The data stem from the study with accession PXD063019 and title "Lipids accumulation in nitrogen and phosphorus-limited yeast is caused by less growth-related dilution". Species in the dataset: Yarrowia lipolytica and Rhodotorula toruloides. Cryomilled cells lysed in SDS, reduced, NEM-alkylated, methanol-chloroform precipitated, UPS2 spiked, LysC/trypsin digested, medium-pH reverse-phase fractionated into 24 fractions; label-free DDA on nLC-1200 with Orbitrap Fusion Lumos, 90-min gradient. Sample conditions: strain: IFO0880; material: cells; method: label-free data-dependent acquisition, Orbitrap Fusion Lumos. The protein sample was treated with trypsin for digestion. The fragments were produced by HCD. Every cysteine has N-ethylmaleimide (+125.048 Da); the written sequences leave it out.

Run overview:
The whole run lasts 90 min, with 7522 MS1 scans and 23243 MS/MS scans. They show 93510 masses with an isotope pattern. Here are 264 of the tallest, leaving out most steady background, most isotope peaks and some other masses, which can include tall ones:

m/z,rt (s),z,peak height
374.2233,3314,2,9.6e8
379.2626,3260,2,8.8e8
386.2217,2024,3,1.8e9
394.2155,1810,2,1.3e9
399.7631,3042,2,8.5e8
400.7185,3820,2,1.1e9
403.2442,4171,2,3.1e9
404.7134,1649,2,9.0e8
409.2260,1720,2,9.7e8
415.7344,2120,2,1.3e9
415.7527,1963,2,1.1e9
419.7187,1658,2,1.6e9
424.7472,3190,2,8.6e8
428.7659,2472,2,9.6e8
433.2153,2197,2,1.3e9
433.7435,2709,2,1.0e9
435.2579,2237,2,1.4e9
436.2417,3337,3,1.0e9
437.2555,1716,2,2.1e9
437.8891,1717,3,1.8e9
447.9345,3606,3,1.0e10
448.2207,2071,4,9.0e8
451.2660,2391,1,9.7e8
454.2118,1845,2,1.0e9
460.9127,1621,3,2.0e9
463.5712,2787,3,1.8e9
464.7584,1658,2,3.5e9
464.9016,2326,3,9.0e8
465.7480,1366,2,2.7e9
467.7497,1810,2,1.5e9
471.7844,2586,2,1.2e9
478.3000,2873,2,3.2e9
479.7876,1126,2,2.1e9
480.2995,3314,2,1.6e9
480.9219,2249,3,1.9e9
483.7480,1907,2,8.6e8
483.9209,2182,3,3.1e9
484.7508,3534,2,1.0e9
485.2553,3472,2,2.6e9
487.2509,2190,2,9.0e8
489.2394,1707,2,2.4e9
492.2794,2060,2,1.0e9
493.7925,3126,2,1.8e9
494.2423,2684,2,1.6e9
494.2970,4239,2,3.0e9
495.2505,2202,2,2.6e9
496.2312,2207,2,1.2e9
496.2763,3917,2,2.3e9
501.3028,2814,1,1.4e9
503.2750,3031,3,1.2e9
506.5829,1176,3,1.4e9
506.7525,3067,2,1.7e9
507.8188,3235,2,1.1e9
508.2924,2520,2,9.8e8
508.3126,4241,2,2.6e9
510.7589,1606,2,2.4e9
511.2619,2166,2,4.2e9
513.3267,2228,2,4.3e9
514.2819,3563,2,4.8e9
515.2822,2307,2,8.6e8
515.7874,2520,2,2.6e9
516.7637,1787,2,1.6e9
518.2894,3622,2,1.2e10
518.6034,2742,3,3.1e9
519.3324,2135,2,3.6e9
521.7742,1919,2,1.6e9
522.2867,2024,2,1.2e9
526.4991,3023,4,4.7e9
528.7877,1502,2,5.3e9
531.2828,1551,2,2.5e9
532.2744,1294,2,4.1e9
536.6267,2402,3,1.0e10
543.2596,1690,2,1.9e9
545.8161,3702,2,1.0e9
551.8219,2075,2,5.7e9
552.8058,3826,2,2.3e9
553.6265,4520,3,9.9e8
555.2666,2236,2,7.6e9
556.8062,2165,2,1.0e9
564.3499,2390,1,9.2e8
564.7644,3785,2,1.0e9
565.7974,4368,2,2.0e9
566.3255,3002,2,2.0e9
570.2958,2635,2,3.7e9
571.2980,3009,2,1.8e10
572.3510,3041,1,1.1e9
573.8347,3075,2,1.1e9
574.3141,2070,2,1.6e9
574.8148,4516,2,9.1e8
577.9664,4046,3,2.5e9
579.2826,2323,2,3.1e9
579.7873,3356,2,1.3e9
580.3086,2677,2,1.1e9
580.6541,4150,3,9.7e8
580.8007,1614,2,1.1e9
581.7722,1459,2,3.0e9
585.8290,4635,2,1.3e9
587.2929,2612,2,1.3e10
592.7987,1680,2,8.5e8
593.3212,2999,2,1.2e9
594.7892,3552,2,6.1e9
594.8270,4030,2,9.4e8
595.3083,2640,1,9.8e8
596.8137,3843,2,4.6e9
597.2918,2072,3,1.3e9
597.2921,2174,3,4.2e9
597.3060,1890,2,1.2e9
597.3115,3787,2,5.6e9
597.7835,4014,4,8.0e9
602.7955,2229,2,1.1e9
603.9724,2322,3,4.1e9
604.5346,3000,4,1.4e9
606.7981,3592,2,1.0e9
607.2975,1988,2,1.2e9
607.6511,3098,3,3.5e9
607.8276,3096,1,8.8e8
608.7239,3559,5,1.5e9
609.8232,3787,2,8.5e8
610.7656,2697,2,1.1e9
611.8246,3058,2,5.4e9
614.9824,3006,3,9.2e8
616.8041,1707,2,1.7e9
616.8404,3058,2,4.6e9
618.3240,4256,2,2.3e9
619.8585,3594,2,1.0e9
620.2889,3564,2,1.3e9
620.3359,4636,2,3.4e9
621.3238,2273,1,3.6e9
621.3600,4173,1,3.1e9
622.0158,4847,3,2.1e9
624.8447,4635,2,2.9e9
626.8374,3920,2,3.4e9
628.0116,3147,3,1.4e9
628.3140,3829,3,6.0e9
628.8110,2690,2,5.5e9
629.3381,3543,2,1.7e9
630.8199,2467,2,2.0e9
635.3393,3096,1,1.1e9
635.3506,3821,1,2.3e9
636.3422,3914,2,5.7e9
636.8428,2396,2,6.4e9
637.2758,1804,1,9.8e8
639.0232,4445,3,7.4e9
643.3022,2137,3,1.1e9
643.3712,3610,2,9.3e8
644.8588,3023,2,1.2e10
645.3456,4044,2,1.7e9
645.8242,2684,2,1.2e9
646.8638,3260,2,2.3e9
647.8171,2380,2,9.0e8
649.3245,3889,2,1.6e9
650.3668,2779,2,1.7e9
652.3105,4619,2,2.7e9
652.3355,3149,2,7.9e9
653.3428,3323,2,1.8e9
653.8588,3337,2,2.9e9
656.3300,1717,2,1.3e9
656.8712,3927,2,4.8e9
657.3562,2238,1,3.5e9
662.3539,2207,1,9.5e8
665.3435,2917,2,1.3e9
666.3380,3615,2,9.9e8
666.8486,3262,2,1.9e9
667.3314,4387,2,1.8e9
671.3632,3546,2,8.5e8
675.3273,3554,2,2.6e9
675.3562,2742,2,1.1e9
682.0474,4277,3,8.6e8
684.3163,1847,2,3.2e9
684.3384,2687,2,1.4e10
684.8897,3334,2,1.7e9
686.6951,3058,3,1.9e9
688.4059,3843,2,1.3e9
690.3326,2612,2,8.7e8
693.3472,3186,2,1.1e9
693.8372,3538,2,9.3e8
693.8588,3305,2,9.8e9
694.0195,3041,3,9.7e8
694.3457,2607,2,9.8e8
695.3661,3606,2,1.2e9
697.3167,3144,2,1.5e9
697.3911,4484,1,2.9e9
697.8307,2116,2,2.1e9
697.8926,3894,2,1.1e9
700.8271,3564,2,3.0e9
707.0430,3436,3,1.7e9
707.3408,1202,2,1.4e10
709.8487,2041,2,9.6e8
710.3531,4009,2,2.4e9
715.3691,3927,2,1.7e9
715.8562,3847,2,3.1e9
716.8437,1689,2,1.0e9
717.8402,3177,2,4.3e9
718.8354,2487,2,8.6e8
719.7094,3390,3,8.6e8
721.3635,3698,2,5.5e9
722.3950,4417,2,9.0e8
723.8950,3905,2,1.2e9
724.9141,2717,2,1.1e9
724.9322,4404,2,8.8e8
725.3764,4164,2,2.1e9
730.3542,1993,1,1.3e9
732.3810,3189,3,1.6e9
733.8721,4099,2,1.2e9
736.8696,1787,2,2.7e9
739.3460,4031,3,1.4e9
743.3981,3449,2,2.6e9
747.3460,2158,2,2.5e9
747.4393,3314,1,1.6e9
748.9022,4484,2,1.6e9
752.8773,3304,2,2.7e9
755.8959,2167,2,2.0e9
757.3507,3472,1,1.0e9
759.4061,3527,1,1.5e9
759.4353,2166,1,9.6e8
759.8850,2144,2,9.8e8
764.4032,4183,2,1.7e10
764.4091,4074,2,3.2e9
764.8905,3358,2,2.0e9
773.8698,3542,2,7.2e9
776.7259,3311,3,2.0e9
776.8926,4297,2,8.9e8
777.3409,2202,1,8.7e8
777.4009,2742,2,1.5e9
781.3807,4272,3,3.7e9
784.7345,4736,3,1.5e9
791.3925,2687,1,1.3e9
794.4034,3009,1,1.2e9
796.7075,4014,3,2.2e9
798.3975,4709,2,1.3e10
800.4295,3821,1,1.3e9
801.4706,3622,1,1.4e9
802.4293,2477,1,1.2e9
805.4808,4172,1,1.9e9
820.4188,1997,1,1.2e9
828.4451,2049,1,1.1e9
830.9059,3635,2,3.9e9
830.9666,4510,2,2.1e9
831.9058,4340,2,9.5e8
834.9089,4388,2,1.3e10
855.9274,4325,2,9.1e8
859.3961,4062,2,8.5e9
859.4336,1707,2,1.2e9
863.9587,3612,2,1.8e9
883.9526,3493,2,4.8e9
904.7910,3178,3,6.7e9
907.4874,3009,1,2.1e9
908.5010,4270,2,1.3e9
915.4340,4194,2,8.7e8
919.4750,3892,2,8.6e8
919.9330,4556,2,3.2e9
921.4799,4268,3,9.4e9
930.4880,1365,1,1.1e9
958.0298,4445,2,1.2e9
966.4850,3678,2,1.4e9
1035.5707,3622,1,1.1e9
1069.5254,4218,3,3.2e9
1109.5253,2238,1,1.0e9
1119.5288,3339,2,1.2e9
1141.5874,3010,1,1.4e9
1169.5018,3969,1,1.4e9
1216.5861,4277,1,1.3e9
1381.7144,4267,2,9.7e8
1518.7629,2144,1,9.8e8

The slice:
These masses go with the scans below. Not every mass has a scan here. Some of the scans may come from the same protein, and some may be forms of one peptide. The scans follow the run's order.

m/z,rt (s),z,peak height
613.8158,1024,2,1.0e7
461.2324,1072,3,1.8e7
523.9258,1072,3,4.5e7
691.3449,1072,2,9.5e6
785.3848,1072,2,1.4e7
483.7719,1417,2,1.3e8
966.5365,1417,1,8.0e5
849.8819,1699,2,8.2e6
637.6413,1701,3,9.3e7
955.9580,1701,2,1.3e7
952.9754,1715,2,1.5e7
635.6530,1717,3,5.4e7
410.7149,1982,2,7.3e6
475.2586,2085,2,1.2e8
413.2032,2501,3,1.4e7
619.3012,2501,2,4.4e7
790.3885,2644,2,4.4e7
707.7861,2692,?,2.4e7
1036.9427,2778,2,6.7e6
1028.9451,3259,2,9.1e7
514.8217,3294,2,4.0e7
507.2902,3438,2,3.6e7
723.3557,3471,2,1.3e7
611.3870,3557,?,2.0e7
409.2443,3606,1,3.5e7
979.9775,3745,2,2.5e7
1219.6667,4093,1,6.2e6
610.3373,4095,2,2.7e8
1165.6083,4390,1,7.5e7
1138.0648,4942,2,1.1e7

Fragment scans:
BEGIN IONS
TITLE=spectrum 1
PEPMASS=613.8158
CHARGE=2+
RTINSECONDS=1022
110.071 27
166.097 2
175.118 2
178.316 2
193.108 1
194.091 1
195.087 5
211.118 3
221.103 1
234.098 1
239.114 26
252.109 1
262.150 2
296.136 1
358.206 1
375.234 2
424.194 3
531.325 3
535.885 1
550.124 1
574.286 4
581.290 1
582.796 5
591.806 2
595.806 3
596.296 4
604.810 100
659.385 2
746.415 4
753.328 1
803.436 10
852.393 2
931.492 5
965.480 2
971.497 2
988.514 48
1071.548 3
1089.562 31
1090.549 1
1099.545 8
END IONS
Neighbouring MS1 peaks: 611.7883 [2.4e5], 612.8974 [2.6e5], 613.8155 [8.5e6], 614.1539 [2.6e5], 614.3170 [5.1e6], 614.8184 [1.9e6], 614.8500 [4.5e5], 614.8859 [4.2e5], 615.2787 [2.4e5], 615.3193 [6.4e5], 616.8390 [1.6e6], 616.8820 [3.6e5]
Explained peaks:
175.118 → y(1)
262.150 → y(2)
375.234 → y(3)
531.325 → y(5)
659.385 → y(6)
746.415 → y(7)
803.436 → y(8)
931.492 → y(9)
988.514 → y(10)
1089.562 → y(11)
239.114 → b(2)
296.136 → b(3)
424.194 → b(4)
753.328 → b(8)
852.393 → b(9)
965.480 → b(10)
358.206 → y(3)-NH3
971.497 → y(10)-NH3
1071.548 → y(11)-H2O
221.103 → b(2)-H2O
211.118 → a(2)
604.810 → precursor-H2O++
110.071 → imm H
Hits:
- HTGQGSQGVLSR: 0.99

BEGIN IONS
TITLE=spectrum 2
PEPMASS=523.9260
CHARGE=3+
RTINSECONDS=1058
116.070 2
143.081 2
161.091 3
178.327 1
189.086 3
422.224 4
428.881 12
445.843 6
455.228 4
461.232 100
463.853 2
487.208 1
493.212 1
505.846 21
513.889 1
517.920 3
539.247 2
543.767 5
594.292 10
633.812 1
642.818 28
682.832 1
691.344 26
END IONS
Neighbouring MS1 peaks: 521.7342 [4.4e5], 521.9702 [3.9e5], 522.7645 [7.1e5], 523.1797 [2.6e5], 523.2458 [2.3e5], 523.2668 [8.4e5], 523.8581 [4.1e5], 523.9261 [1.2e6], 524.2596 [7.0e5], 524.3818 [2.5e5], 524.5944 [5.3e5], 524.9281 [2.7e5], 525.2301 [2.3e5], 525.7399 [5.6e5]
Explained peaks:
422.224 → y(8)++
543.767 → y(11)++
594.292 → y(12)++
642.818 → y(13)++
428.881 → y(13)+++
691.344 → y(14)++
461.232 → y(14)+++
189.086 → b(2)
633.812 → y(13)-H2O++
682.832 → y(14)-NH3++
161.091 → a(2)
517.920 → precursor-H2O+++
539.247 → internal PPTGAD
Hits:
- STPPTGADASAGERPR: 0.90

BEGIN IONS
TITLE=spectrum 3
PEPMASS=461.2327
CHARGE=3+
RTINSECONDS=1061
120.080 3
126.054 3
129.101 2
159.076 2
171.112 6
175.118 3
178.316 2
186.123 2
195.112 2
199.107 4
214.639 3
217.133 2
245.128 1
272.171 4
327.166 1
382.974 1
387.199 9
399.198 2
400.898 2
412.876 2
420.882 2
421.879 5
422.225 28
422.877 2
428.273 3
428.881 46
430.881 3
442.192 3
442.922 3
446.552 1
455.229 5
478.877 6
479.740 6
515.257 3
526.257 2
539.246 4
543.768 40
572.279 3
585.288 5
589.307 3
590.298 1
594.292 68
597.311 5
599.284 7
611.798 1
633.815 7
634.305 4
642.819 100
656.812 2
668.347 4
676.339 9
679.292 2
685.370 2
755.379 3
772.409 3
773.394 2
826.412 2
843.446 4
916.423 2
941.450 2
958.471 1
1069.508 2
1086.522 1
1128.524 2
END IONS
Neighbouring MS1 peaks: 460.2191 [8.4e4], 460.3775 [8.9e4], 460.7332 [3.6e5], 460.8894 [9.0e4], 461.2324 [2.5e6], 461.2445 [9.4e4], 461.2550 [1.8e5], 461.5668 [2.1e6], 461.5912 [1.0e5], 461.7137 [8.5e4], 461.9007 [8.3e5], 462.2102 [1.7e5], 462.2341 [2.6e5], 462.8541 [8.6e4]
Relative to scan 2, the neutral mass is about 188.08 Da lighter. The two peak together, so the shorter may have broken off the longer in the ion source. The peaks in common include scan 2's y(8)++, y(11)++, y(12)++, y(13)++ and y(13)+++.
Explained peaks:
175.118 → y(1)
272.171 → y(2)
428.273 → y(3)
214.639 → y(3)++
685.370 → y(6)
772.409 → y(7)
843.446 → y(8)
422.225 → y(8)++
958.471 → y(9)
479.740 → y(9)++
515.257 → y(10)++
1086.522 → y(11)
543.768 → y(11)++
594.292 → y(12)++
642.819 → y(13)++
428.881 → y(13)+++
195.112 → b(2)
539.246 → b(6)
597.311 → y(5)-NH3
668.347 → y(6)-NH3
755.379 → y(7)-NH3
826.412 → y(8)-NH3
941.450 → y(9)-NH3
1069.508 → y(11)-NH3
585.288 → y(12)-H2O++
633.815 → y(13)-H2O++
634.305 → y(13)-NH3++
455.229 → precursor-H2O+++
159.076 → internal TG
171.112 → internal PT-CO
199.107 → internal PT
327.166 → internal PTGA
442.192 → internal PTGAD
Hits:
- PPTGADASAGERPR: 0.99

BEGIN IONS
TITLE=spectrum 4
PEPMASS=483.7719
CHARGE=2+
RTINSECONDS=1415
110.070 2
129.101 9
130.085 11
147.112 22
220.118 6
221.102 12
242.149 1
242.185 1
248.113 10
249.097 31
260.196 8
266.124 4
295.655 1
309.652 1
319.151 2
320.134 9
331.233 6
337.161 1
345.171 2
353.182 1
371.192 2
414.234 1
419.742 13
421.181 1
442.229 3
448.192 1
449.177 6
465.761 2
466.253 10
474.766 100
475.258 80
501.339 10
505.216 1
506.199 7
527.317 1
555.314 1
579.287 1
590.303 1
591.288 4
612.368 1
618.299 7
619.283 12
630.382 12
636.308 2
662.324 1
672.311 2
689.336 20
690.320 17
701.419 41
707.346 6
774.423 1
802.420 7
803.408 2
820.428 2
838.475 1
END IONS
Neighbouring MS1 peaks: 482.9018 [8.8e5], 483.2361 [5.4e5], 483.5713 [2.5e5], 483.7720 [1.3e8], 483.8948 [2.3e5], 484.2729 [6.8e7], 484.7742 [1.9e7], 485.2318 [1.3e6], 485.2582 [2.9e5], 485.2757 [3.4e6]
Explained peaks:
147.112 → y(1)
260.196 → y(2)
331.233 → y(3)
501.339 → y(5)
630.382 → y(6)
701.419 → y(7)
838.475 → y(8)
419.742 → y(8)++
266.124 → b(2)
337.161 → b(3)
636.308 → b(6)
707.346 → b(7)
820.428 → b(8)
129.101 → y(1)-H2O
130.085 → y(1)-NH3
242.185 → y(2)-H2O
612.368 → y(6)-H2O
248.113 → b(2)-H2O
249.097 → b(2)-NH3
319.151 → b(3)-H2O
320.134 → b(3)-NH3
448.192 → b(4)-H2O
449.177 → b(4)-NH3
505.216 → b(5)-H2O
506.199 → b(5)-NH3
618.299 → b(6)-H2O
619.283 → b(6)-NH3
309.652 → b(6)-H2O++
689.336 → b(7)-H2O
690.320 → b(7)-NH3
345.171 → b(7)-H2O++
802.420 → b(8)-H2O
803.408 → b(8)-NH3
474.766 → precursor-H2O++
475.258 → precursor-NH3++
242.149 → internal GLA
371.192 → internal AEGL
110.070 → imm H
Hits:
- QHAEGLAIK: 0.99

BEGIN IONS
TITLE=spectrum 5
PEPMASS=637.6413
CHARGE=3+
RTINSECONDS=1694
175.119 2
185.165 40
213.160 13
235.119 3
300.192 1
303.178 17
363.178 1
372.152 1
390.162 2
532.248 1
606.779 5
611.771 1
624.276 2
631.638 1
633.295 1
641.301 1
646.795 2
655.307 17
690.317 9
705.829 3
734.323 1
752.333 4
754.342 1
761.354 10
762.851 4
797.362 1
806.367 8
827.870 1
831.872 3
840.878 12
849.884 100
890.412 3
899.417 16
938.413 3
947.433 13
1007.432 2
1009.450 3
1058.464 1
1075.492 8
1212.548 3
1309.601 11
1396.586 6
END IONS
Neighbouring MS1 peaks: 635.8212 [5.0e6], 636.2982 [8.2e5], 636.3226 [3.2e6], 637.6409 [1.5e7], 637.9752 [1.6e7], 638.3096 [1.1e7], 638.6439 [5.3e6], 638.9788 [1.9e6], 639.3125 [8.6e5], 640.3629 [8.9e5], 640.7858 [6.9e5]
Explained peaks:
175.119 → y(1)
303.178 → y(2)
532.248 → y(4)
633.295 → y(5)
690.317 → y(6)
761.354 → y(7)
947.433 → y(8)
1075.492 → y(9)
1212.548 → y(10)
606.779 → y(10)++
1309.601 → y(11)
655.307 → y(11)++
705.829 → y(12)++
762.851 → y(13)++
806.367 → y(14)++
849.884 → y(15)++
899.417 → y(16)++
213.160 → b(2)
300.192 → b(3)
1058.464 → y(9)-NH3
646.795 → y(11)-NH3++
754.342 → y(13)-NH3++
797.362 → y(14)-H2O++
840.878 → y(15)-H2O++
890.412 → y(16)-H2O++
185.165 → a(2)
631.638 → precursor-H2O+++
235.119 → internal PH
363.178 → internal PHQ
390.162 → internal SSNT
Hits:
- IVSSNTPHQWAGTNDQR: 0.99

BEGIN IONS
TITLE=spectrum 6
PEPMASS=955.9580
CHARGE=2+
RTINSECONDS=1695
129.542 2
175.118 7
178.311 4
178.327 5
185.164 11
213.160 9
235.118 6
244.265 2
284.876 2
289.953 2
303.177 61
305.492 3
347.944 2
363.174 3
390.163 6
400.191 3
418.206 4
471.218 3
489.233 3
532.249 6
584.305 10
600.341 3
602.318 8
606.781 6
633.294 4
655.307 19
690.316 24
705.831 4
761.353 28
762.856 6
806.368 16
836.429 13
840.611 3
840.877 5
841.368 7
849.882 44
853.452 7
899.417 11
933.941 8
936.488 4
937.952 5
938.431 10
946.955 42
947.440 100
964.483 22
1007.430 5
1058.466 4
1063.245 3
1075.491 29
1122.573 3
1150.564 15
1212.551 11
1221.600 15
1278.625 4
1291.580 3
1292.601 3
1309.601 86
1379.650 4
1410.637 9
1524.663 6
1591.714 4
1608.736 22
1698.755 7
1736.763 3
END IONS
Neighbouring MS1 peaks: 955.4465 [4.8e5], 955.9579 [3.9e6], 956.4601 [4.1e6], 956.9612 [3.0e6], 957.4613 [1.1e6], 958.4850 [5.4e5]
The same neutral mass as scan 5, at another charge and at about the same time. Shared peaks include scan 5's y(10)++, y(11), y(11)++, y(12)++, y(13)++, y(14)++, y(15)++ and y(16)++.
Explained peaks:
175.118 → y(1)
303.177 → y(2)
418.206 → y(3)
532.249 → y(4)
633.294 → y(5)
690.316 → y(6)
761.353 → y(7)
947.440 → y(8)
1075.491 → y(9)
1212.551 → y(10)
606.781 → y(10)++
1309.601 → y(11)
655.307 → y(11)++
1410.637 → y(12)
705.831 → y(12)++
762.856 → y(13)++
806.368 → y(14)++
1698.755 → y(15)
849.882 → y(15)++
899.417 → y(16)++
213.160 → b(2)
602.318 → b(6)
836.429 → b(8)
964.483 → b(9)
1150.564 → b(10)
1221.600 → b(11)
1278.625 → b(12)
1608.736 → b(15)
400.191 → y(3)-H2O
1058.466 → y(9)-NH3
1291.580 → y(11)-H2O
840.877 → y(15)-H2O++
841.368 → y(15)-NH3++
584.305 → b(6)-H2O
1591.714 → b(15)-NH3
185.164 → a(2)
936.488 → a(9)
1122.573 → a(10)
946.955 → precursor-H2O++
235.118 → internal PH
363.174 → internal PHQ
390.163 → internal SSNT
Hits:
- IVSSNTPHQWAGTNDQR: 0.99

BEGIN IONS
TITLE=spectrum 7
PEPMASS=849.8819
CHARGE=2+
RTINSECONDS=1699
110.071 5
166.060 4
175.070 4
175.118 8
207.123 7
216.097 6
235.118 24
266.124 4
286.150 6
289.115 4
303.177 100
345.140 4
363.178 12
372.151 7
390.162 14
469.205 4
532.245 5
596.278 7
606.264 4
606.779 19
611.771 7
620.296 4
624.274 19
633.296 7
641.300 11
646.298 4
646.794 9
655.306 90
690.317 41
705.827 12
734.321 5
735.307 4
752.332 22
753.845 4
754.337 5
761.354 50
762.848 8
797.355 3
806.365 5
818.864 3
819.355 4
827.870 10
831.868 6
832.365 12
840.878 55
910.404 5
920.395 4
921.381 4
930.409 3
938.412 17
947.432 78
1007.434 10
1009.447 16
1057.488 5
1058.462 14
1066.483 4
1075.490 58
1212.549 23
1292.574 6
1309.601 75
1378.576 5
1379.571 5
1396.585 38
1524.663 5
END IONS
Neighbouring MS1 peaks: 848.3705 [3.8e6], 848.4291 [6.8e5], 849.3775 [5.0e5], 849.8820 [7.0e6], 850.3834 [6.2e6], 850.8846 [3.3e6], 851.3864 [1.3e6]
Compared with scan 6, this peptide measures about 212.15 Da lighter. Shared peaks include that scan's y(9), y(10), y(10)++, y(11), y(11)++, y(12)++, y(13)++ and y(14)++. Shifted by that mass: scan 6's b(6) to 390.162 (b(4) here), b(8) to 624.274 (b(6) here), b(9) to 752.332 (b(7) here), b(10) to 938.412 (b(8) here), b(11) to 1009.447 (b(9) here).
Explained peaks:
175.118 → y(1)
303.177 → y(2)
532.245 → y(4)
633.296 → y(5)
690.317 → y(6)
761.354 → y(7)
947.432 → y(8)
1075.490 → y(9)
1212.549 → y(10)
606.779 → y(10)++
1309.601 → y(11)
655.306 → y(11)++
705.827 → y(12)++
762.848 → y(13)++
806.365 → y(14)++
175.070 → b(2)
289.115 → b(3)
390.162 → b(4)
624.274 → b(6)
752.332 → b(7)
938.412 → b(8)
1009.447 → b(9)
1396.585 → b(13)
286.150 → y(2)-NH3
930.409 → y(8)-NH3
1057.488 → y(9)-H2O
1058.462 → y(9)-NH3
1292.574 → y(11)-NH3
646.298 → y(11)-H2O++
646.794 → y(11)-NH3++
753.845 → y(13)-H2O++
754.337 → y(13)-NH3++
797.355 → y(14)-H2O++
372.151 → b(4)-H2O
469.205 → b(5)-H2O
606.264 → b(6)-H2O
734.321 → b(7)-H2O
735.307 → b(7)-NH3
920.395 → b(8)-H2O
921.381 → b(8)-NH3
1378.576 → b(13)-H2O
1379.571 → b(13)-NH3
596.278 → a(6)
840.878 → precursor-H2O++
207.123 → internal PH-CO
216.097 → internal NT
235.118 → internal PH
266.124 → internal HQ
363.178 → internal PHQ
620.296 → internal PHQWA
110.071 → imm H
Hits:
- SSNTPHQWAGTNDQR: 0.99

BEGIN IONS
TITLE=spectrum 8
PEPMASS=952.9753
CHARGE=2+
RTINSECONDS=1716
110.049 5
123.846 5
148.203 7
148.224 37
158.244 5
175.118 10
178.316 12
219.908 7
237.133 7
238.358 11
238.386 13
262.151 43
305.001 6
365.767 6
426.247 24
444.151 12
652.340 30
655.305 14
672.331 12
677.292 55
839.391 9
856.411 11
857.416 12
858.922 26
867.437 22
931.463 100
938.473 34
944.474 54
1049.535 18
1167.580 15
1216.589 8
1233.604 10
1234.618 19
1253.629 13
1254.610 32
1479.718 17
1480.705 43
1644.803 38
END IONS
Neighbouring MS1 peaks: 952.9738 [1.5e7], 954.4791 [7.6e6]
Explained peaks:
175.118 → y(1)
262.151 → y(2)
672.331 → y(6)
856.411 → y(8)
1253.629 → y(13)
1479.718 → y(15)
426.247 → b(4)
652.340 → b(6)
1049.535 → b(11)
1233.604 → b(13)
655.305 → y(6)-NH3
839.391 → y(8)-NH3
1216.589 → b(13)-NH3
857.416 → b(18)-NH3++
944.474 → precursor-NH3++
Hits:
- TAPRPESPAAAPSPPSESR: 0.90

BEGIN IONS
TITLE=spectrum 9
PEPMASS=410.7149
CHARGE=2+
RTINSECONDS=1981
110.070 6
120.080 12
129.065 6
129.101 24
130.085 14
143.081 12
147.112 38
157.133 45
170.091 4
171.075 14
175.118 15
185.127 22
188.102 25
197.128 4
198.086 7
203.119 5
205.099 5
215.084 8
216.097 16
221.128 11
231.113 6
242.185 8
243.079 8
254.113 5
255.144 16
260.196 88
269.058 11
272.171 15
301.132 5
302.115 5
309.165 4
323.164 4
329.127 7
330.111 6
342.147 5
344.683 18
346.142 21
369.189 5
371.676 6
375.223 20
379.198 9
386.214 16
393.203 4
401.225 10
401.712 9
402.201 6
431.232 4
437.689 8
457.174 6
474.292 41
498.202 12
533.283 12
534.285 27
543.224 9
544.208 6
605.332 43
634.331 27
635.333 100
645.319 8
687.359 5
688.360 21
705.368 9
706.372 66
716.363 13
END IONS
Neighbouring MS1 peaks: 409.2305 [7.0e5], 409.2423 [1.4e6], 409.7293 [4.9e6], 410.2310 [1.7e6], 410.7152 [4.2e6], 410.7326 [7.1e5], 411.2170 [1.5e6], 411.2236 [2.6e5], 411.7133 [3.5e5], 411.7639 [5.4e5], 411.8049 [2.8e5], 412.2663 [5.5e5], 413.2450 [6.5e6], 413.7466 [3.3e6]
Explained peaks:
147.112 → y(1)
260.196 → y(2)
375.223 → y(3)
474.292 → y(4)
605.332 → y(5)
706.372 → y(6)
216.097 → b(2)
129.101 → y(1)-H2O
130.085 → y(1)-NH3
242.185 → y(2)-H2O
688.360 → y(6)-H2O
344.683 → y(6)-H2O++
198.086 → b(2)-H2O
329.127 → b(3)-H2O
330.111 → b(3)-NH3
543.224 → b(5)-H2O
544.208 → b(5)-NH3
188.102 → a(2)
401.712 → precursor-H2O++
402.201 → precursor-NH3++
203.119 → internal MV-CO
231.113 → internal MV
346.142 → internal MVD
Hits:
- NTMVDIK: 0.99

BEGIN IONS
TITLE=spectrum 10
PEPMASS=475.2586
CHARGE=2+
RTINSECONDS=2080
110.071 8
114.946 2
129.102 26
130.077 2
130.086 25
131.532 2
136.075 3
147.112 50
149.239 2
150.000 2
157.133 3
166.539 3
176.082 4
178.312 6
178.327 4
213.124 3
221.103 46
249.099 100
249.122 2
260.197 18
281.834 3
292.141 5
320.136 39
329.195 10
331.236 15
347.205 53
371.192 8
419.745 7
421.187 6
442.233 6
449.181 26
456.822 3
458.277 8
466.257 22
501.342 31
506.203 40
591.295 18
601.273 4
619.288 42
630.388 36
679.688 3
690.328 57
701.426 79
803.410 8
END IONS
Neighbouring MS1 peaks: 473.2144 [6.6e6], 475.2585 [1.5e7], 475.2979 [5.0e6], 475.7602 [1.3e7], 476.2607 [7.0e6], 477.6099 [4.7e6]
Compared with scan 4, the neutral mass is about 17.03 Da lighter. Recurring here: that scan's y(1), y(2), y(3), y(5), y(6), y(7) and y(8)++. Moved by the same mass: that scan's b(2) to 249.099, b(3) to 320.136, b(6) to 619.288, b(7) to 690.328, b(8) to 803.410.
Explained peaks:
147.112 → y(1)
260.197 → y(2)
331.236 → y(3)
501.342 → y(5)
630.388 → y(6)
701.426 → y(7)
419.745 → y(8)++
249.099 → b(2)
320.136 → b(3)
449.181 → b(4)
506.203 → b(5)
619.288 → b(6)
690.328 → b(7)
803.410 → b(8)
129.102 → y(1)-H2O
130.086 → y(1)-NH3
601.273 → b(6)-H2O
221.103 → a(2)
292.141 → a(3)
421.187 → a(4)
591.295 → a(6)
466.257 → precursor-H2O++
371.192 → internal AEGL
110.071 → imm H
Hits:
- (pyro)-QHAEGLAIK: 0.99

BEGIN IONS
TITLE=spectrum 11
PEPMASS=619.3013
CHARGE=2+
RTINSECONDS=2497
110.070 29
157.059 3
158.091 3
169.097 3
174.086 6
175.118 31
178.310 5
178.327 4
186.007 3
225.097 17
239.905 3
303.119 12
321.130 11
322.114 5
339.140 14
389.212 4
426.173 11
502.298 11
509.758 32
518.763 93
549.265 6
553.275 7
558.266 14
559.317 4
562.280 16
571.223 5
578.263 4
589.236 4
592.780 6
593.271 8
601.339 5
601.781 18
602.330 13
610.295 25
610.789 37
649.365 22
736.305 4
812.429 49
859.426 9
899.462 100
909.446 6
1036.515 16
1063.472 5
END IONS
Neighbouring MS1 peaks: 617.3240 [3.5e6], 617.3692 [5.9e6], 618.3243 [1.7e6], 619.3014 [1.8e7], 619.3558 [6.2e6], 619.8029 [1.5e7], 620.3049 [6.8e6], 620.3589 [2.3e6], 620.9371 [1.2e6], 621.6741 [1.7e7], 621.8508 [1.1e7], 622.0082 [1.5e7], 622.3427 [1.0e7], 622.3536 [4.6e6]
Explained peaks:
175.118 → y(1)
389.212 → y(3)
502.298 → y(4)
649.365 → y(5)
812.429 → y(6)
899.462 → y(7)
1036.515 → y(8)
518.763 → y(8)++
562.280 → y(9)++
339.140 → b(3)
426.173 → b(4)
589.236 → b(5)
736.305 → b(6)
158.091 → y(1)-NH3
509.758 → y(8)-H2O++
553.275 → y(9)-H2O++
321.130 → b(3)-H2O
322.114 → b(3)-NH3
571.223 → b(5)-H2O
174.086 → a(2)
610.295 → precursor-H2O++
610.789 → precursor-NH3++
225.097 → internal SH
110.070 → imm H
Hits:
- NSHSYFLVDR: 0.99

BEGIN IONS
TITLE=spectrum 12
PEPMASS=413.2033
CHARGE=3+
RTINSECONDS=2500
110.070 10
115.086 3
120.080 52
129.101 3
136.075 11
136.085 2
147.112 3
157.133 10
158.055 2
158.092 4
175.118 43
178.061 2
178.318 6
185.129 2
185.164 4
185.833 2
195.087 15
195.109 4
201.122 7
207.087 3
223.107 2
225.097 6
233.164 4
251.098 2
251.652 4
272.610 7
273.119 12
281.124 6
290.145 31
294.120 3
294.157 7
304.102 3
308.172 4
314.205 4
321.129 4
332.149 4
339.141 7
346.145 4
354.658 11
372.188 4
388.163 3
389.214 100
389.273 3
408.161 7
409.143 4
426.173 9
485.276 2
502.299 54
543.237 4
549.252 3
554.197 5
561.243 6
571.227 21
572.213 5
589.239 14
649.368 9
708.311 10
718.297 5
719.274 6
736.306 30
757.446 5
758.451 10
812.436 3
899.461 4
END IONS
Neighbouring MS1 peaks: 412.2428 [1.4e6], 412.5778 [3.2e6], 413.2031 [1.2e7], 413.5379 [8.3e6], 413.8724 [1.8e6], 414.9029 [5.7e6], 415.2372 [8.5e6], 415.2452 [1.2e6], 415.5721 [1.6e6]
The same neutral mass as scan 11, in a different charge state and at about the same time. The peaks in common include scan 11's b(5), b(6), y(1), y(3), y(4), y(5), y(6) and y(7).
Explained peaks:
175.118 → y(1)
290.145 → y(2)
389.214 → y(3)
195.109 → y(3)++
502.299 → y(4)
251.652 → y(4)++
649.368 → y(5)
812.436 → y(6)
899.461 → y(7)
339.141 → b(3)
426.173 → b(4)
589.239 → b(5)
736.306 → b(6)
158.092 → y(1)-NH3
273.119 → y(2)-NH3
372.188 → y(3)-NH3
485.276 → y(4)-NH3
321.129 → b(3)-H2O
408.161 → b(4)-H2O
409.143 → b(4)-NH3
571.227 → b(5)-H2O
572.213 → b(5)-NH3
718.297 → b(6)-H2O
719.274 → b(6)-NH3
561.243 → a(5)
708.311 → a(6)
207.087 → internal SH-H2O
225.097 → internal SH
388.163 → internal HSY
110.070 → imm H
120.080 → imm F
136.075 → imm Y
Hits:
- NSHSYFLVDR: 0.99

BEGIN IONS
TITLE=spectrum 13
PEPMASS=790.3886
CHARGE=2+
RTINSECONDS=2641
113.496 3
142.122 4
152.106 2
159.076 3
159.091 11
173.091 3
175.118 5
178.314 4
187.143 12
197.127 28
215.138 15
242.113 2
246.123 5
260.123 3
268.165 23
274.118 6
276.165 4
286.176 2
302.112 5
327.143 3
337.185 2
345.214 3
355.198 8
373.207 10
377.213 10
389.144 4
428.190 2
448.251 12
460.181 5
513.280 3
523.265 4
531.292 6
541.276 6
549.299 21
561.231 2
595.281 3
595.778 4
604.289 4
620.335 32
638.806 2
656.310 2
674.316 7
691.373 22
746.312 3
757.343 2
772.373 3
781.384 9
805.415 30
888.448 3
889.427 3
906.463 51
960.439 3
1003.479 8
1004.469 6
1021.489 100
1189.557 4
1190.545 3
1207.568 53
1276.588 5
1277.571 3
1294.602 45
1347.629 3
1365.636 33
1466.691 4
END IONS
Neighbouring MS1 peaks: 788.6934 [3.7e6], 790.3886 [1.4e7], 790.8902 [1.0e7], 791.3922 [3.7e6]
Explained peaks:
175.118 → y(1)
276.165 → y(2)
377.213 → y(3)
448.251 → y(4)
549.299 → y(5)
620.335 → y(6)
691.373 → y(7)
805.415 → y(8)
906.463 → y(9)
1021.489 → y(10)
1207.568 → y(11)
604.289 → y(11)++
1294.602 → y(12)
1365.636 → y(13)
1466.691 → y(14)
215.138 → b(2)
286.176 → b(3)
373.207 → b(4)
674.316 → b(6)
960.439 → b(9)
531.292 → y(5)-H2O
337.185 → y(7)-H2O++
888.448 → y(9)-H2O
1003.479 → y(10)-H2O
1004.469 → y(10)-NH3
1189.557 → y(11)-H2O
1190.545 → y(11)-NH3
595.281 → y(11)-H2O++
595.778 → y(11)-NH3++
1276.588 → y(12)-H2O
1277.571 → y(12)-NH3
1347.629 → y(13)-H2O
197.127 → b(2)-H2O
268.165 → b(3)-H2O
355.198 → b(4)-H2O
541.276 → b(5)-H2O
187.143 → a(2)
345.214 → a(4)
781.384 → precursor-H2O++
159.076 → internal AS
173.091 → internal TA
242.113 → internal TAS-H2O
246.123 → internal SW-CO
260.123 → internal TAS
274.118 → internal SW
302.112 → internal WD
389.144 → internal SWD
460.181 → internal ASWD
159.091 → imm W
Hits:
- LTASWDTNAATATTR: 0.99

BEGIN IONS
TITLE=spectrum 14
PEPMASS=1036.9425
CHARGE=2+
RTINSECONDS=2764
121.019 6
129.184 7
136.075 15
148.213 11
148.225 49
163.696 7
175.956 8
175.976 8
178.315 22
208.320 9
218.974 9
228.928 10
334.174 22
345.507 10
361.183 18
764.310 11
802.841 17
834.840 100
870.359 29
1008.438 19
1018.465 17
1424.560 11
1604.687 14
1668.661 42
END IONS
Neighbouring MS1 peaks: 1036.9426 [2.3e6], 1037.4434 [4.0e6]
Explained peaks:
361.183 → y(3)
1424.560 → y(14)
1668.661 → y(16)
834.840 → y(16)++
870.359 → y(17)++
334.174 → b(3)
802.841 → y(16)-CH4SO++
136.075 → imm Y
Hits:
- VAYAPM(ox)SGGSGQGMTWDGER: 0.40
- VAYAPMSGGSGQGM(ox)TWDGER: 0.15
- anything else: 0.45

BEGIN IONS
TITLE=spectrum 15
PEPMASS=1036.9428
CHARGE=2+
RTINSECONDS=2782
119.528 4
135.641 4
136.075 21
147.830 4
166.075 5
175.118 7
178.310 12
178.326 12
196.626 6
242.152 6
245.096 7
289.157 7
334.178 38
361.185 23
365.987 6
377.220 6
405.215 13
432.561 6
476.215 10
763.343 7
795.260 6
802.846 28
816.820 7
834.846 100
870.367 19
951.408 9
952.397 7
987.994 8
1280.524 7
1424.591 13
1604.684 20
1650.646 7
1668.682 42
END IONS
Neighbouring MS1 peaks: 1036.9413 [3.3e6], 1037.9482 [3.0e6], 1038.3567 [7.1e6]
Explained peaks:
175.118 → y(1)
361.185 → y(3)
476.215 → y(4)
763.343 → y(6)
951.408 → y(8)
1280.524 → y(12)
1424.591 → y(14)
1668.682 → y(16)
834.846 → y(16)++
870.367 → y(17)++
334.178 → b(3)
405.215 → b(4)
1604.684 → y(16)-CH4SO
1650.646 → y(16)-H2O
802.846 → y(16)-CH4SO++
377.220 → a(4)
245.096 → internal PM(ox)
136.075 → imm Y
Hits:
- VAYAPM(ox)SGGSGQGMTWDGER: 0.90

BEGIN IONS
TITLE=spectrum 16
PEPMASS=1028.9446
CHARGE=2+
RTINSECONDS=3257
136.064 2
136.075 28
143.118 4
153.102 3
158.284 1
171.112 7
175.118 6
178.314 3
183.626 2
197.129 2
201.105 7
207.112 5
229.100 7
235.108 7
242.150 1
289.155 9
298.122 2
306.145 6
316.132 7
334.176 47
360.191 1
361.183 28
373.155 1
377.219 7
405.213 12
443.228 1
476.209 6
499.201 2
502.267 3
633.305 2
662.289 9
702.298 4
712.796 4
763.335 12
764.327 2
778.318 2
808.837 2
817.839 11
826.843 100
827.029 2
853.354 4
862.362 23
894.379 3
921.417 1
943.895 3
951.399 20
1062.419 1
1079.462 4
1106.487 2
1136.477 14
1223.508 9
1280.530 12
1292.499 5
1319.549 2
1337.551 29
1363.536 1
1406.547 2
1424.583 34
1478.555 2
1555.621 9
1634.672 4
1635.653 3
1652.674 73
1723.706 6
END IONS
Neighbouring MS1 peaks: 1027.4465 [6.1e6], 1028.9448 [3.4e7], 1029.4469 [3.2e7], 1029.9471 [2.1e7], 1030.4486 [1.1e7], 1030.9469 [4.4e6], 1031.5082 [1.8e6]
Relative to scan 15, this peptide measures about 16.00 Da lighter. The peaks in common include that scan's b(4), y(1), y(3), y(4), y(6), y(8), y(12) and y(14). Moved by the same mass, divided by the ion's charge: scan 15's y(16) to 1652.674, y(16)++ to 826.843, y(17)++ to 862.362.
Explained peaks:
175.118 → y(1)
361.183 → y(3)
476.209 → y(4)
662.289 → y(5)
763.335 → y(6)
894.379 → y(7)
951.399 → y(8)
1079.462 → y(9)
1136.477 → y(10)
1223.508 → y(11)
1280.530 → y(12)
1337.551 → y(13)
1424.583 → y(14)
712.796 → y(14)++
1555.621 → y(15)
778.318 → y(15)++
1652.674 → y(16)
826.843 → y(16)++
1723.706 → y(17)
862.362 → y(17)++
943.895 → y(18)++
171.112 → b(2)
334.176 → b(3)
405.213 → b(4)
502.267 → b(5)
633.305 → b(6)
921.417 → b(10)
1106.487 → b(12)
1062.419 → y(9)-NH3
1319.549 → y(13)-H2O
1634.672 → y(16)-H2O
1635.653 → y(16)-NH3
817.839 → y(16)-H2O++
853.354 → y(17)-H2O++
153.102 → b(2)-H2O
143.118 → a(2)
377.219 → a(4)
201.105 → internal PM-CO
207.112 → internal AY-CO
229.100 → internal PM
235.108 → internal AY
298.122 → internal PMS-H2O
306.145 → internal AYA
316.132 → internal PMS
373.155 → internal PMSG
136.075 → imm Y
Hits:
- VAYAPMSGGSGQGMTWDGER: 0.99

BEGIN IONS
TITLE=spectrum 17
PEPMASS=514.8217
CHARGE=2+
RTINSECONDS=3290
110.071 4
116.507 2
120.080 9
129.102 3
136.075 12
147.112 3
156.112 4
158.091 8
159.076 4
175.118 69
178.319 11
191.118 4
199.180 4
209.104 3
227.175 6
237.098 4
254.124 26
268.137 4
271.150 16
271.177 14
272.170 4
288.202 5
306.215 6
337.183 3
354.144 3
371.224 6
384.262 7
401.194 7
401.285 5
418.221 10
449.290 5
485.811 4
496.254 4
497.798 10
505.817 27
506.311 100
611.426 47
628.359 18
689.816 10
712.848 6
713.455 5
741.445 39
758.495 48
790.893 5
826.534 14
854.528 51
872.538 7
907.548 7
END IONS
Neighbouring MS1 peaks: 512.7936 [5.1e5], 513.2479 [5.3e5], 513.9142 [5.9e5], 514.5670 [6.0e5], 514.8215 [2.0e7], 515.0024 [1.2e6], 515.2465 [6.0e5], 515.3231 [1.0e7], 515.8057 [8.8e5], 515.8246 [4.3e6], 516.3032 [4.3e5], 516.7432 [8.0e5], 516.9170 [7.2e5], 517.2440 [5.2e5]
Explained peaks:
175.118 → y(1)
288.202 → y(2)
401.285 → y(3)
611.426 → y(5)
306.215 → y(5)++
758.495 → y(6)
271.150 → b(2)
418.221 → b(3)
628.359 → b(5)
741.445 → b(6)
371.224 → b(6)++
854.528 → b(7)
158.091 → y(1)-NH3
271.177 → y(2)-NH3
384.262 → y(3)-NH3
449.290 → y(7)-NH3++
254.124 → b(2)-NH3
401.194 → b(3)-NH3
826.534 → a(7)
505.817 → precursor-H2O++
506.311 → precursor-NH3++
199.180 → internal IL-CO
227.175 → internal IL
120.080 → imm F
Hits:
- NRFPILLR: 0.95

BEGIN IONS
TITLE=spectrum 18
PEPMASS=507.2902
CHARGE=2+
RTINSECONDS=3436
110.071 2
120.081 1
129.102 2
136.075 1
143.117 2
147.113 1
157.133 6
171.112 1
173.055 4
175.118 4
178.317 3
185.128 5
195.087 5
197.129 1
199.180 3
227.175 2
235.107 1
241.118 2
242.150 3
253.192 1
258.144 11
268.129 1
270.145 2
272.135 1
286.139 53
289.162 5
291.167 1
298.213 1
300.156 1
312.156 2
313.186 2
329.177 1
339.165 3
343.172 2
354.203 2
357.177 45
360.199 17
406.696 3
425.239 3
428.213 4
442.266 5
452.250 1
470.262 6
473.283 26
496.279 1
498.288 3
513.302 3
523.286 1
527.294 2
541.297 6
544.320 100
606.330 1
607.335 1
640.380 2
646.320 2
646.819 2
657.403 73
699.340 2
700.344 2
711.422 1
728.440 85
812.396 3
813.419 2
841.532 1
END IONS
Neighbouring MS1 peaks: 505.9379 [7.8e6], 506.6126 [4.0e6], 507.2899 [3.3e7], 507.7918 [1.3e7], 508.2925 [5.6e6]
Explained peaks:
175.118 → y(1)
289.162 → y(2)
360.199 → y(3)
473.283 → y(4)
544.320 → y(5)
657.403 → y(6)
728.440 → y(7)
841.532 → y(8)
173.055 → b(2)
286.139 → b(3)
357.177 → b(4)
470.262 → b(5)
541.297 → b(6)
272.135 → y(2)-NH3
343.172 → y(3)-NH3
527.294 → y(5)-NH3
640.380 → y(6)-NH3
268.129 → b(3)-H2O
339.165 → b(4)-H2O
452.250 → b(5)-H2O
523.286 → b(6)-H2O
258.144 → a(3)
442.266 → a(5)
513.302 → a(6)
498.288 → precursor-H2O++
143.117 → internal GL-CO
157.133 → internal LA-CO
171.112 → internal GL
185.128 → internal LA
242.150 → internal GLA
298.213 → internal LAI
Hits:
- DGLAIALANR: 0.99

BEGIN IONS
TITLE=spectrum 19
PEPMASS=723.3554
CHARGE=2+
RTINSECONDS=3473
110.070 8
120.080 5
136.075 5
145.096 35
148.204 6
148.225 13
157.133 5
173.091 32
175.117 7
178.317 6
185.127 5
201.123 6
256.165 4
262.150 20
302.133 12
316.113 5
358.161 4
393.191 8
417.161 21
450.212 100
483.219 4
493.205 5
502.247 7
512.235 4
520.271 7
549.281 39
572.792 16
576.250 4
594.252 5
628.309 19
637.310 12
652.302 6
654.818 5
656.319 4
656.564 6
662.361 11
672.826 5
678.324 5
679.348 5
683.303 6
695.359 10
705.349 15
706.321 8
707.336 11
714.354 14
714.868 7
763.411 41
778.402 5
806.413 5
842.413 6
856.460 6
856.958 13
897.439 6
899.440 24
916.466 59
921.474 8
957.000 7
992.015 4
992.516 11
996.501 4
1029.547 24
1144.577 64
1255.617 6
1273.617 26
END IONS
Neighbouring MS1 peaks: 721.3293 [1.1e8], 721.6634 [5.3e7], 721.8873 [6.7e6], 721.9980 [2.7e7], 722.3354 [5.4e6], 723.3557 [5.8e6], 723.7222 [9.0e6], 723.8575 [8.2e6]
Explained peaks:
175.117 → y(1)
262.150 → y(2)
393.191 → y(3)
450.212 → y(4)
549.281 → y(5)
662.361 → y(6)
763.411 → y(7)
916.466 → y(8)
1029.547 → y(9)
1144.577 → y(10)
572.792 → y(10)++
1273.617 → y(11)
637.310 → y(11)++
672.826 → y(12)++
173.091 → b(2)
302.133 → b(3)
417.161 → b(4)
683.303 → b(6)
897.439 → b(8)
996.501 → b(9)
899.440 → y(8)-NH3
1255.617 → y(11)-H2O
628.309 → y(11)-H2O++
512.235 → b(5)-H2O
145.096 → a(2)
714.354 → precursor-H2O++
316.113 → internal AED
358.161 → internal EDI
483.219 → internal DIH(ox)T
110.070 → imm H
Hits:
- TAEDIH(ox)TLVGMSR: 0.99

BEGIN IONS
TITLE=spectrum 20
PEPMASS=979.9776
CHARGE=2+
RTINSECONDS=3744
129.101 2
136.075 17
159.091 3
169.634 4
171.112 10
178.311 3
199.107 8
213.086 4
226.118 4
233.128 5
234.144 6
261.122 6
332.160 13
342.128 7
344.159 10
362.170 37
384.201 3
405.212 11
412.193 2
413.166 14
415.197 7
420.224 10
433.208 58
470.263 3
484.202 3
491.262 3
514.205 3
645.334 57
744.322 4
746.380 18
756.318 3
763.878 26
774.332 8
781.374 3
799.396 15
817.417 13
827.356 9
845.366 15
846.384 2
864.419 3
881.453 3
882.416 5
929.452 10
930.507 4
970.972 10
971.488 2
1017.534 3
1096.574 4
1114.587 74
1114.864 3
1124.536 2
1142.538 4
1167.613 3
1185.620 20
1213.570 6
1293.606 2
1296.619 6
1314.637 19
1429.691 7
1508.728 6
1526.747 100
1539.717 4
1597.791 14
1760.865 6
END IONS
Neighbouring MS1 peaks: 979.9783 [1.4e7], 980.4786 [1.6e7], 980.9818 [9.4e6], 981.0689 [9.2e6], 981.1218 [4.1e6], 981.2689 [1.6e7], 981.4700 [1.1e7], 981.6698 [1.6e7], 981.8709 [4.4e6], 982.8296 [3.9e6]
Explained peaks:
234.144 → y(2)
420.224 → y(3)
491.262 → y(4)
645.334 → y(6)
746.380 → y(7)
817.417 → y(8)
930.507 → y(9)
1017.534 → y(10)
1114.587 → y(11)
1185.620 → y(12)
1429.691 → y(14)
1526.747 → y(15)
763.878 → y(15)++
1597.791 → y(16)
799.396 → y(16)++
1760.865 → y(17)
929.452 → y(18)++
199.107 → b(2)
362.170 → b(3)
433.208 → b(4)
774.332 → b(7)
845.366 → b(8)
1142.538 → b(11)
1213.570 → b(12)
1539.717 → b(16)
129.101 → y(1)-H2O
1096.574 → y(11)-H2O
1167.613 → y(12)-H2O
1508.728 → y(15)-H2O
344.159 → b(3)-H2O
415.197 → b(4)-H2O
756.318 → b(7)-H2O
827.356 → b(8)-H2O
1124.536 → b(11)-H2O
1296.619 → b(13)-H2O
171.112 → a(2)
405.212 → a(4)
970.972 → precursor-H2O++
213.086 → internal PD
226.118 → internal PGA
233.128 → internal PY-CO
261.122 → internal PY
332.160 → internal PYA
342.128 → internal PDE
413.166 → internal APDE
470.263 → internal PSLAT
136.075 → imm Y
159.091 → imm W
Hits:
- TPYAPDEAPSLATPGAWSK: 0.99

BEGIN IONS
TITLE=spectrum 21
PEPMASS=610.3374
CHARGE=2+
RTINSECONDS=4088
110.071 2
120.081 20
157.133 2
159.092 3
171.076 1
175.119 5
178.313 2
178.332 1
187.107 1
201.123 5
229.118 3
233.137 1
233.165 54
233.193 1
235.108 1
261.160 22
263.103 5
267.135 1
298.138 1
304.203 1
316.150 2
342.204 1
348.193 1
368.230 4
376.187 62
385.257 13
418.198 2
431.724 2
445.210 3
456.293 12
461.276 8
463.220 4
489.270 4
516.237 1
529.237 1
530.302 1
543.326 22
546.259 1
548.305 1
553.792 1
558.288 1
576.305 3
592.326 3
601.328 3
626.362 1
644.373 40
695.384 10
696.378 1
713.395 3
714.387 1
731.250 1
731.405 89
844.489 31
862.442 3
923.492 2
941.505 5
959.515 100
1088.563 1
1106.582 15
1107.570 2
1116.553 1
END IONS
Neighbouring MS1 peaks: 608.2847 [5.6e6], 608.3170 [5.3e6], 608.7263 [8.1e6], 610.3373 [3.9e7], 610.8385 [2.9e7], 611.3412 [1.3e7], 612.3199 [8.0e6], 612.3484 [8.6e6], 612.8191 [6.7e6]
Explained peaks:
175.119 → y(1)
385.257 → y(3)
456.293 → y(4)
543.326 → y(5)
644.373 → y(6)
731.405 → y(7)
844.489 → y(8)
959.515 → y(9)
1106.582 → y(10)
553.792 → y(10)++
261.160 → b(2)
376.187 → b(3)
489.270 → b(4)
576.305 → b(5)
368.230 → y(3)-NH3
626.362 → y(6)-H2O
713.395 → y(7)-H2O
941.505 → y(9)-H2O
558.288 → b(5)-H2O
233.165 → a(2)
348.193 → a(3)
461.276 → a(4)
548.305 → a(5)
601.328 → precursor-H2O++
201.123 → internal LS
229.118 → internal DL
235.108 → internal FD-CO
263.103 → internal FD
298.138 → internal DLS-H2O
316.150 → internal DLS
463.220 → internal FDLS
120.081 → imm F
Hits:
- LFDLSTSAPLR: 0.99

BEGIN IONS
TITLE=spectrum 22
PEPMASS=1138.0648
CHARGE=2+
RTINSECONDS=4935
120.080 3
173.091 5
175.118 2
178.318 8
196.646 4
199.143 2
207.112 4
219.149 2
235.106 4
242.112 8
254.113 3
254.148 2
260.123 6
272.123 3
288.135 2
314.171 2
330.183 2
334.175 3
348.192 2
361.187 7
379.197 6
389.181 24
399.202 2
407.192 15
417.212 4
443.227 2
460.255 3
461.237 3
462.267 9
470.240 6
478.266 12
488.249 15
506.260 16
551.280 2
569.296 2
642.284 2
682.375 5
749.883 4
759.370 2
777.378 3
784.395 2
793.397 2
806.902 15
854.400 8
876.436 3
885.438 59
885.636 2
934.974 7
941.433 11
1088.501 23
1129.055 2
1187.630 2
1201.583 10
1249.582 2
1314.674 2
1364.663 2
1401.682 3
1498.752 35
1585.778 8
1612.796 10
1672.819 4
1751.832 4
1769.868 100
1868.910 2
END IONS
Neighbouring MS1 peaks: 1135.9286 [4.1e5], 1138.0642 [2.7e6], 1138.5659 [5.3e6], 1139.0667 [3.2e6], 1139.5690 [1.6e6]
Explained peaks:
175.118 → y(1)
462.267 → y(4)
854.400 → y(8)
941.433 → y(9)
1088.501 → y(10)
1201.583 → y(11)
1314.674 → y(12)
1498.752 → y(14)
749.883 → y(14)++
1585.778 → y(15)
793.397 → y(15)++
1672.819 → y(16)
1769.868 → y(17)
885.438 → y(17)++
934.974 → y(18)++
173.091 → b(2)
260.123 → b(3)
407.192 → b(4)
506.260 → b(5)
777.378 → b(8)
1187.630 → b(12)
784.395 → y(15)-H2O++
876.436 → y(17)-H2O++
242.112 → b(3)-H2O
389.181 → b(4)-H2O
488.249 → b(5)-H2O
759.370 → b(8)-H2O
379.197 → a(4)
478.266 → a(5)
1129.055 → precursor-H2O++
207.112 → internal SF-CO
235.106 → internal SF
254.113 → internal PSS-H2O
272.123 → internal PSS
330.183 → internal IFS-H2O
334.175 → internal SFV
348.192 → internal IFS
569.296 → internal PSSPSL
120.080 → imm F
Hits:
- TASFVPSSPSLIFSGGYDSTVR: 0.99

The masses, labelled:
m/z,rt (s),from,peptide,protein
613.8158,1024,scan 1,HTGQGSQGVLSR,RHTO0S25e01222g1_1 (A0A061BH47)
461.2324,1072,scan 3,PPTGADASAGERPR,a variant or close relative of TIF32
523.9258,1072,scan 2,STPPTGADASAGERPR,a variant or close relative of TIF32
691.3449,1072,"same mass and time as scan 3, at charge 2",PPTGADASAGERPR,a variant or close relative of TIF32
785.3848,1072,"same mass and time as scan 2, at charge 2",STPPTGADASAGERPR,a variant or close relative of TIF32
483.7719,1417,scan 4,QHAEGLAIK,TIF32
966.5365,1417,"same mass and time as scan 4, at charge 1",QHAEGLAIK,TIF32
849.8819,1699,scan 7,SSNTPHQWAGTNDQR,RHTO0S25e01222g1_1 (A0A061BH47)
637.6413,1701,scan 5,IVSSNTPHQWAGTNDQR,RHTO0S25e01222g1_1 (A0A061BH47)
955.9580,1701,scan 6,IVSSNTPHQWAGTNDQR,RHTO0S25e01222g1_1 (A0A061BH47)
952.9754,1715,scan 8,TAPRPESPAAAPSPPSESR,a variant or close relative of TIF32
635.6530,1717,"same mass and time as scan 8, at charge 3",TAPRPESPAAAPSPPSESR,a variant or close relative of TIF32
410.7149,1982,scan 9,NTMVDIK,TIF32
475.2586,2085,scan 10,(pyro)-QHAEGLAIK,TIF32
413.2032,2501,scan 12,NSHSYFLVDR,TIF32
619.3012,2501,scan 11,NSHSYFLVDR,TIF32
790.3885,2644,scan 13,LTASWDTNAATATTR,BY PROTMAP: gi|342321265|gb|EGU13199.1| Proteophosphoglycan ppg4 [Rhodotorula glutinis ATCC 204091] (A0A0K3CJV9)
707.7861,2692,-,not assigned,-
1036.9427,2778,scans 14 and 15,VAYAPM(ox)SGGSGQGMTWDGER,a variant or close relative of TIF32
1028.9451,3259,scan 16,VAYAPMSGGSGQGMTWDGER,a variant or close relative of TIF32
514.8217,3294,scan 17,NRFPILLR,BY PROTMAP: gi|342321265|gb|EGU13199.1| Proteophosphoglycan ppg4 [Rhodotorula glutinis ATCC 204091] (A0A0K3CJV9)
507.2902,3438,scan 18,DGLAIALANR,BY PROTMAP: gi|472581380|gb|EMS19119.1| U3 small nucleolar RNA-associated protein 15 [Rhodosporidium toruloides NP11] gi|647395432|emb|CDR36842.1| RHTO0S02e07536g1_1 [Rhodosporidium toruloides] (A0A0K3CIS0)
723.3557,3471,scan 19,TAEDIH(ox)TLVGMSR,TIF32
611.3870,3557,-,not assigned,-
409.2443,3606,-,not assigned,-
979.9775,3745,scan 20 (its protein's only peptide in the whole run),TPYAPDEAPSLATPGAWSK,m7GpppX diphosphatase (A0A511KEM1) (rests on one peptide)
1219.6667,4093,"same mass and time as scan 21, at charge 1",LFDLSTSAPLR,BY PROTMAP: gi|472581380|gb|EMS19119.1| U3 small nucleolar RNA-associated protein 15 [Rhodosporidium toruloides NP11] gi|647395432|emb|CDR36842.1| RHTO0S02e07536g1_1 [Rhodosporidium toruloides] (A0A0K3CIS0)
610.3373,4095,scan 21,LFDLSTSAPLR,BY PROTMAP: gi|472581380|gb|EMS19119.1| U3 small nucleolar RNA-associated protein 15 [Rhodosporidium toruloides NP11] gi|647395432|emb|CDR36842.1| RHTO0S02e07536g1_1 [Rhodosporidium toruloides] (A0A0K3CIS0)
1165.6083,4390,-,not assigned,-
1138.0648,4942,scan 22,TASFVPSSPSLIFSGGYDSTVR,BY PROTMAP: gi|472581380|gb|EMS19119.1| U3 small nucleolar RNA-associated protein 15 [Rhodosporidium toruloides NP11] gi|647395432|emb|CDR36842.1| RHTO0S02e07536g1_1 [Rhodosporidium toruloides] (A0A0K3CIS0)

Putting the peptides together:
- Scans 1, 5, 6 and 7: 3 peptides of RHTO0S25e01222g1_1 (RHTO0S_25e01222g, A0A061BH47). These scans cover residues 115-126 and 154-170 of its 190 residues.
- Scans 2, 3, 4, 8, 9, 10, 11, 12, 15, 16 and 19: 8 peptides of Eukaryotic translation initiation factor 3 subunit A (TIF32, A0A511K8Y7) or of its close relatives. Scan 14 may belong here too.
- Scans 13 and 17: 2 peptides of BY PROTMAP: gi|342321265|gb|EGU13199.1| Proteophosphoglycan ppg4 [Rhodotorula glutinis ATCC 204091] (FGENESH: predicted gene_9.430, A0A0K3CJV9). These scans cover residues 1392-1399 and 1521-1535 of its 1806 residues.
- Scans 18, 21 and 22: 3 peptides of BY PROTMAP: gi|472581380|gb|EMS19119.1| U3 small nucleolar RNA-associated protein 15 [Rhodosporidium toruloides NP11] gi|647395432|emb|CDR36842.1| RHTO0S02e07536g1_1 [Rhodosporidium toruloides] (FGENESH: predicted gene_8.258, A0A0K3CIS0). These scans cover residues 151-161, 172-193 and 460-469 of its 555 residues.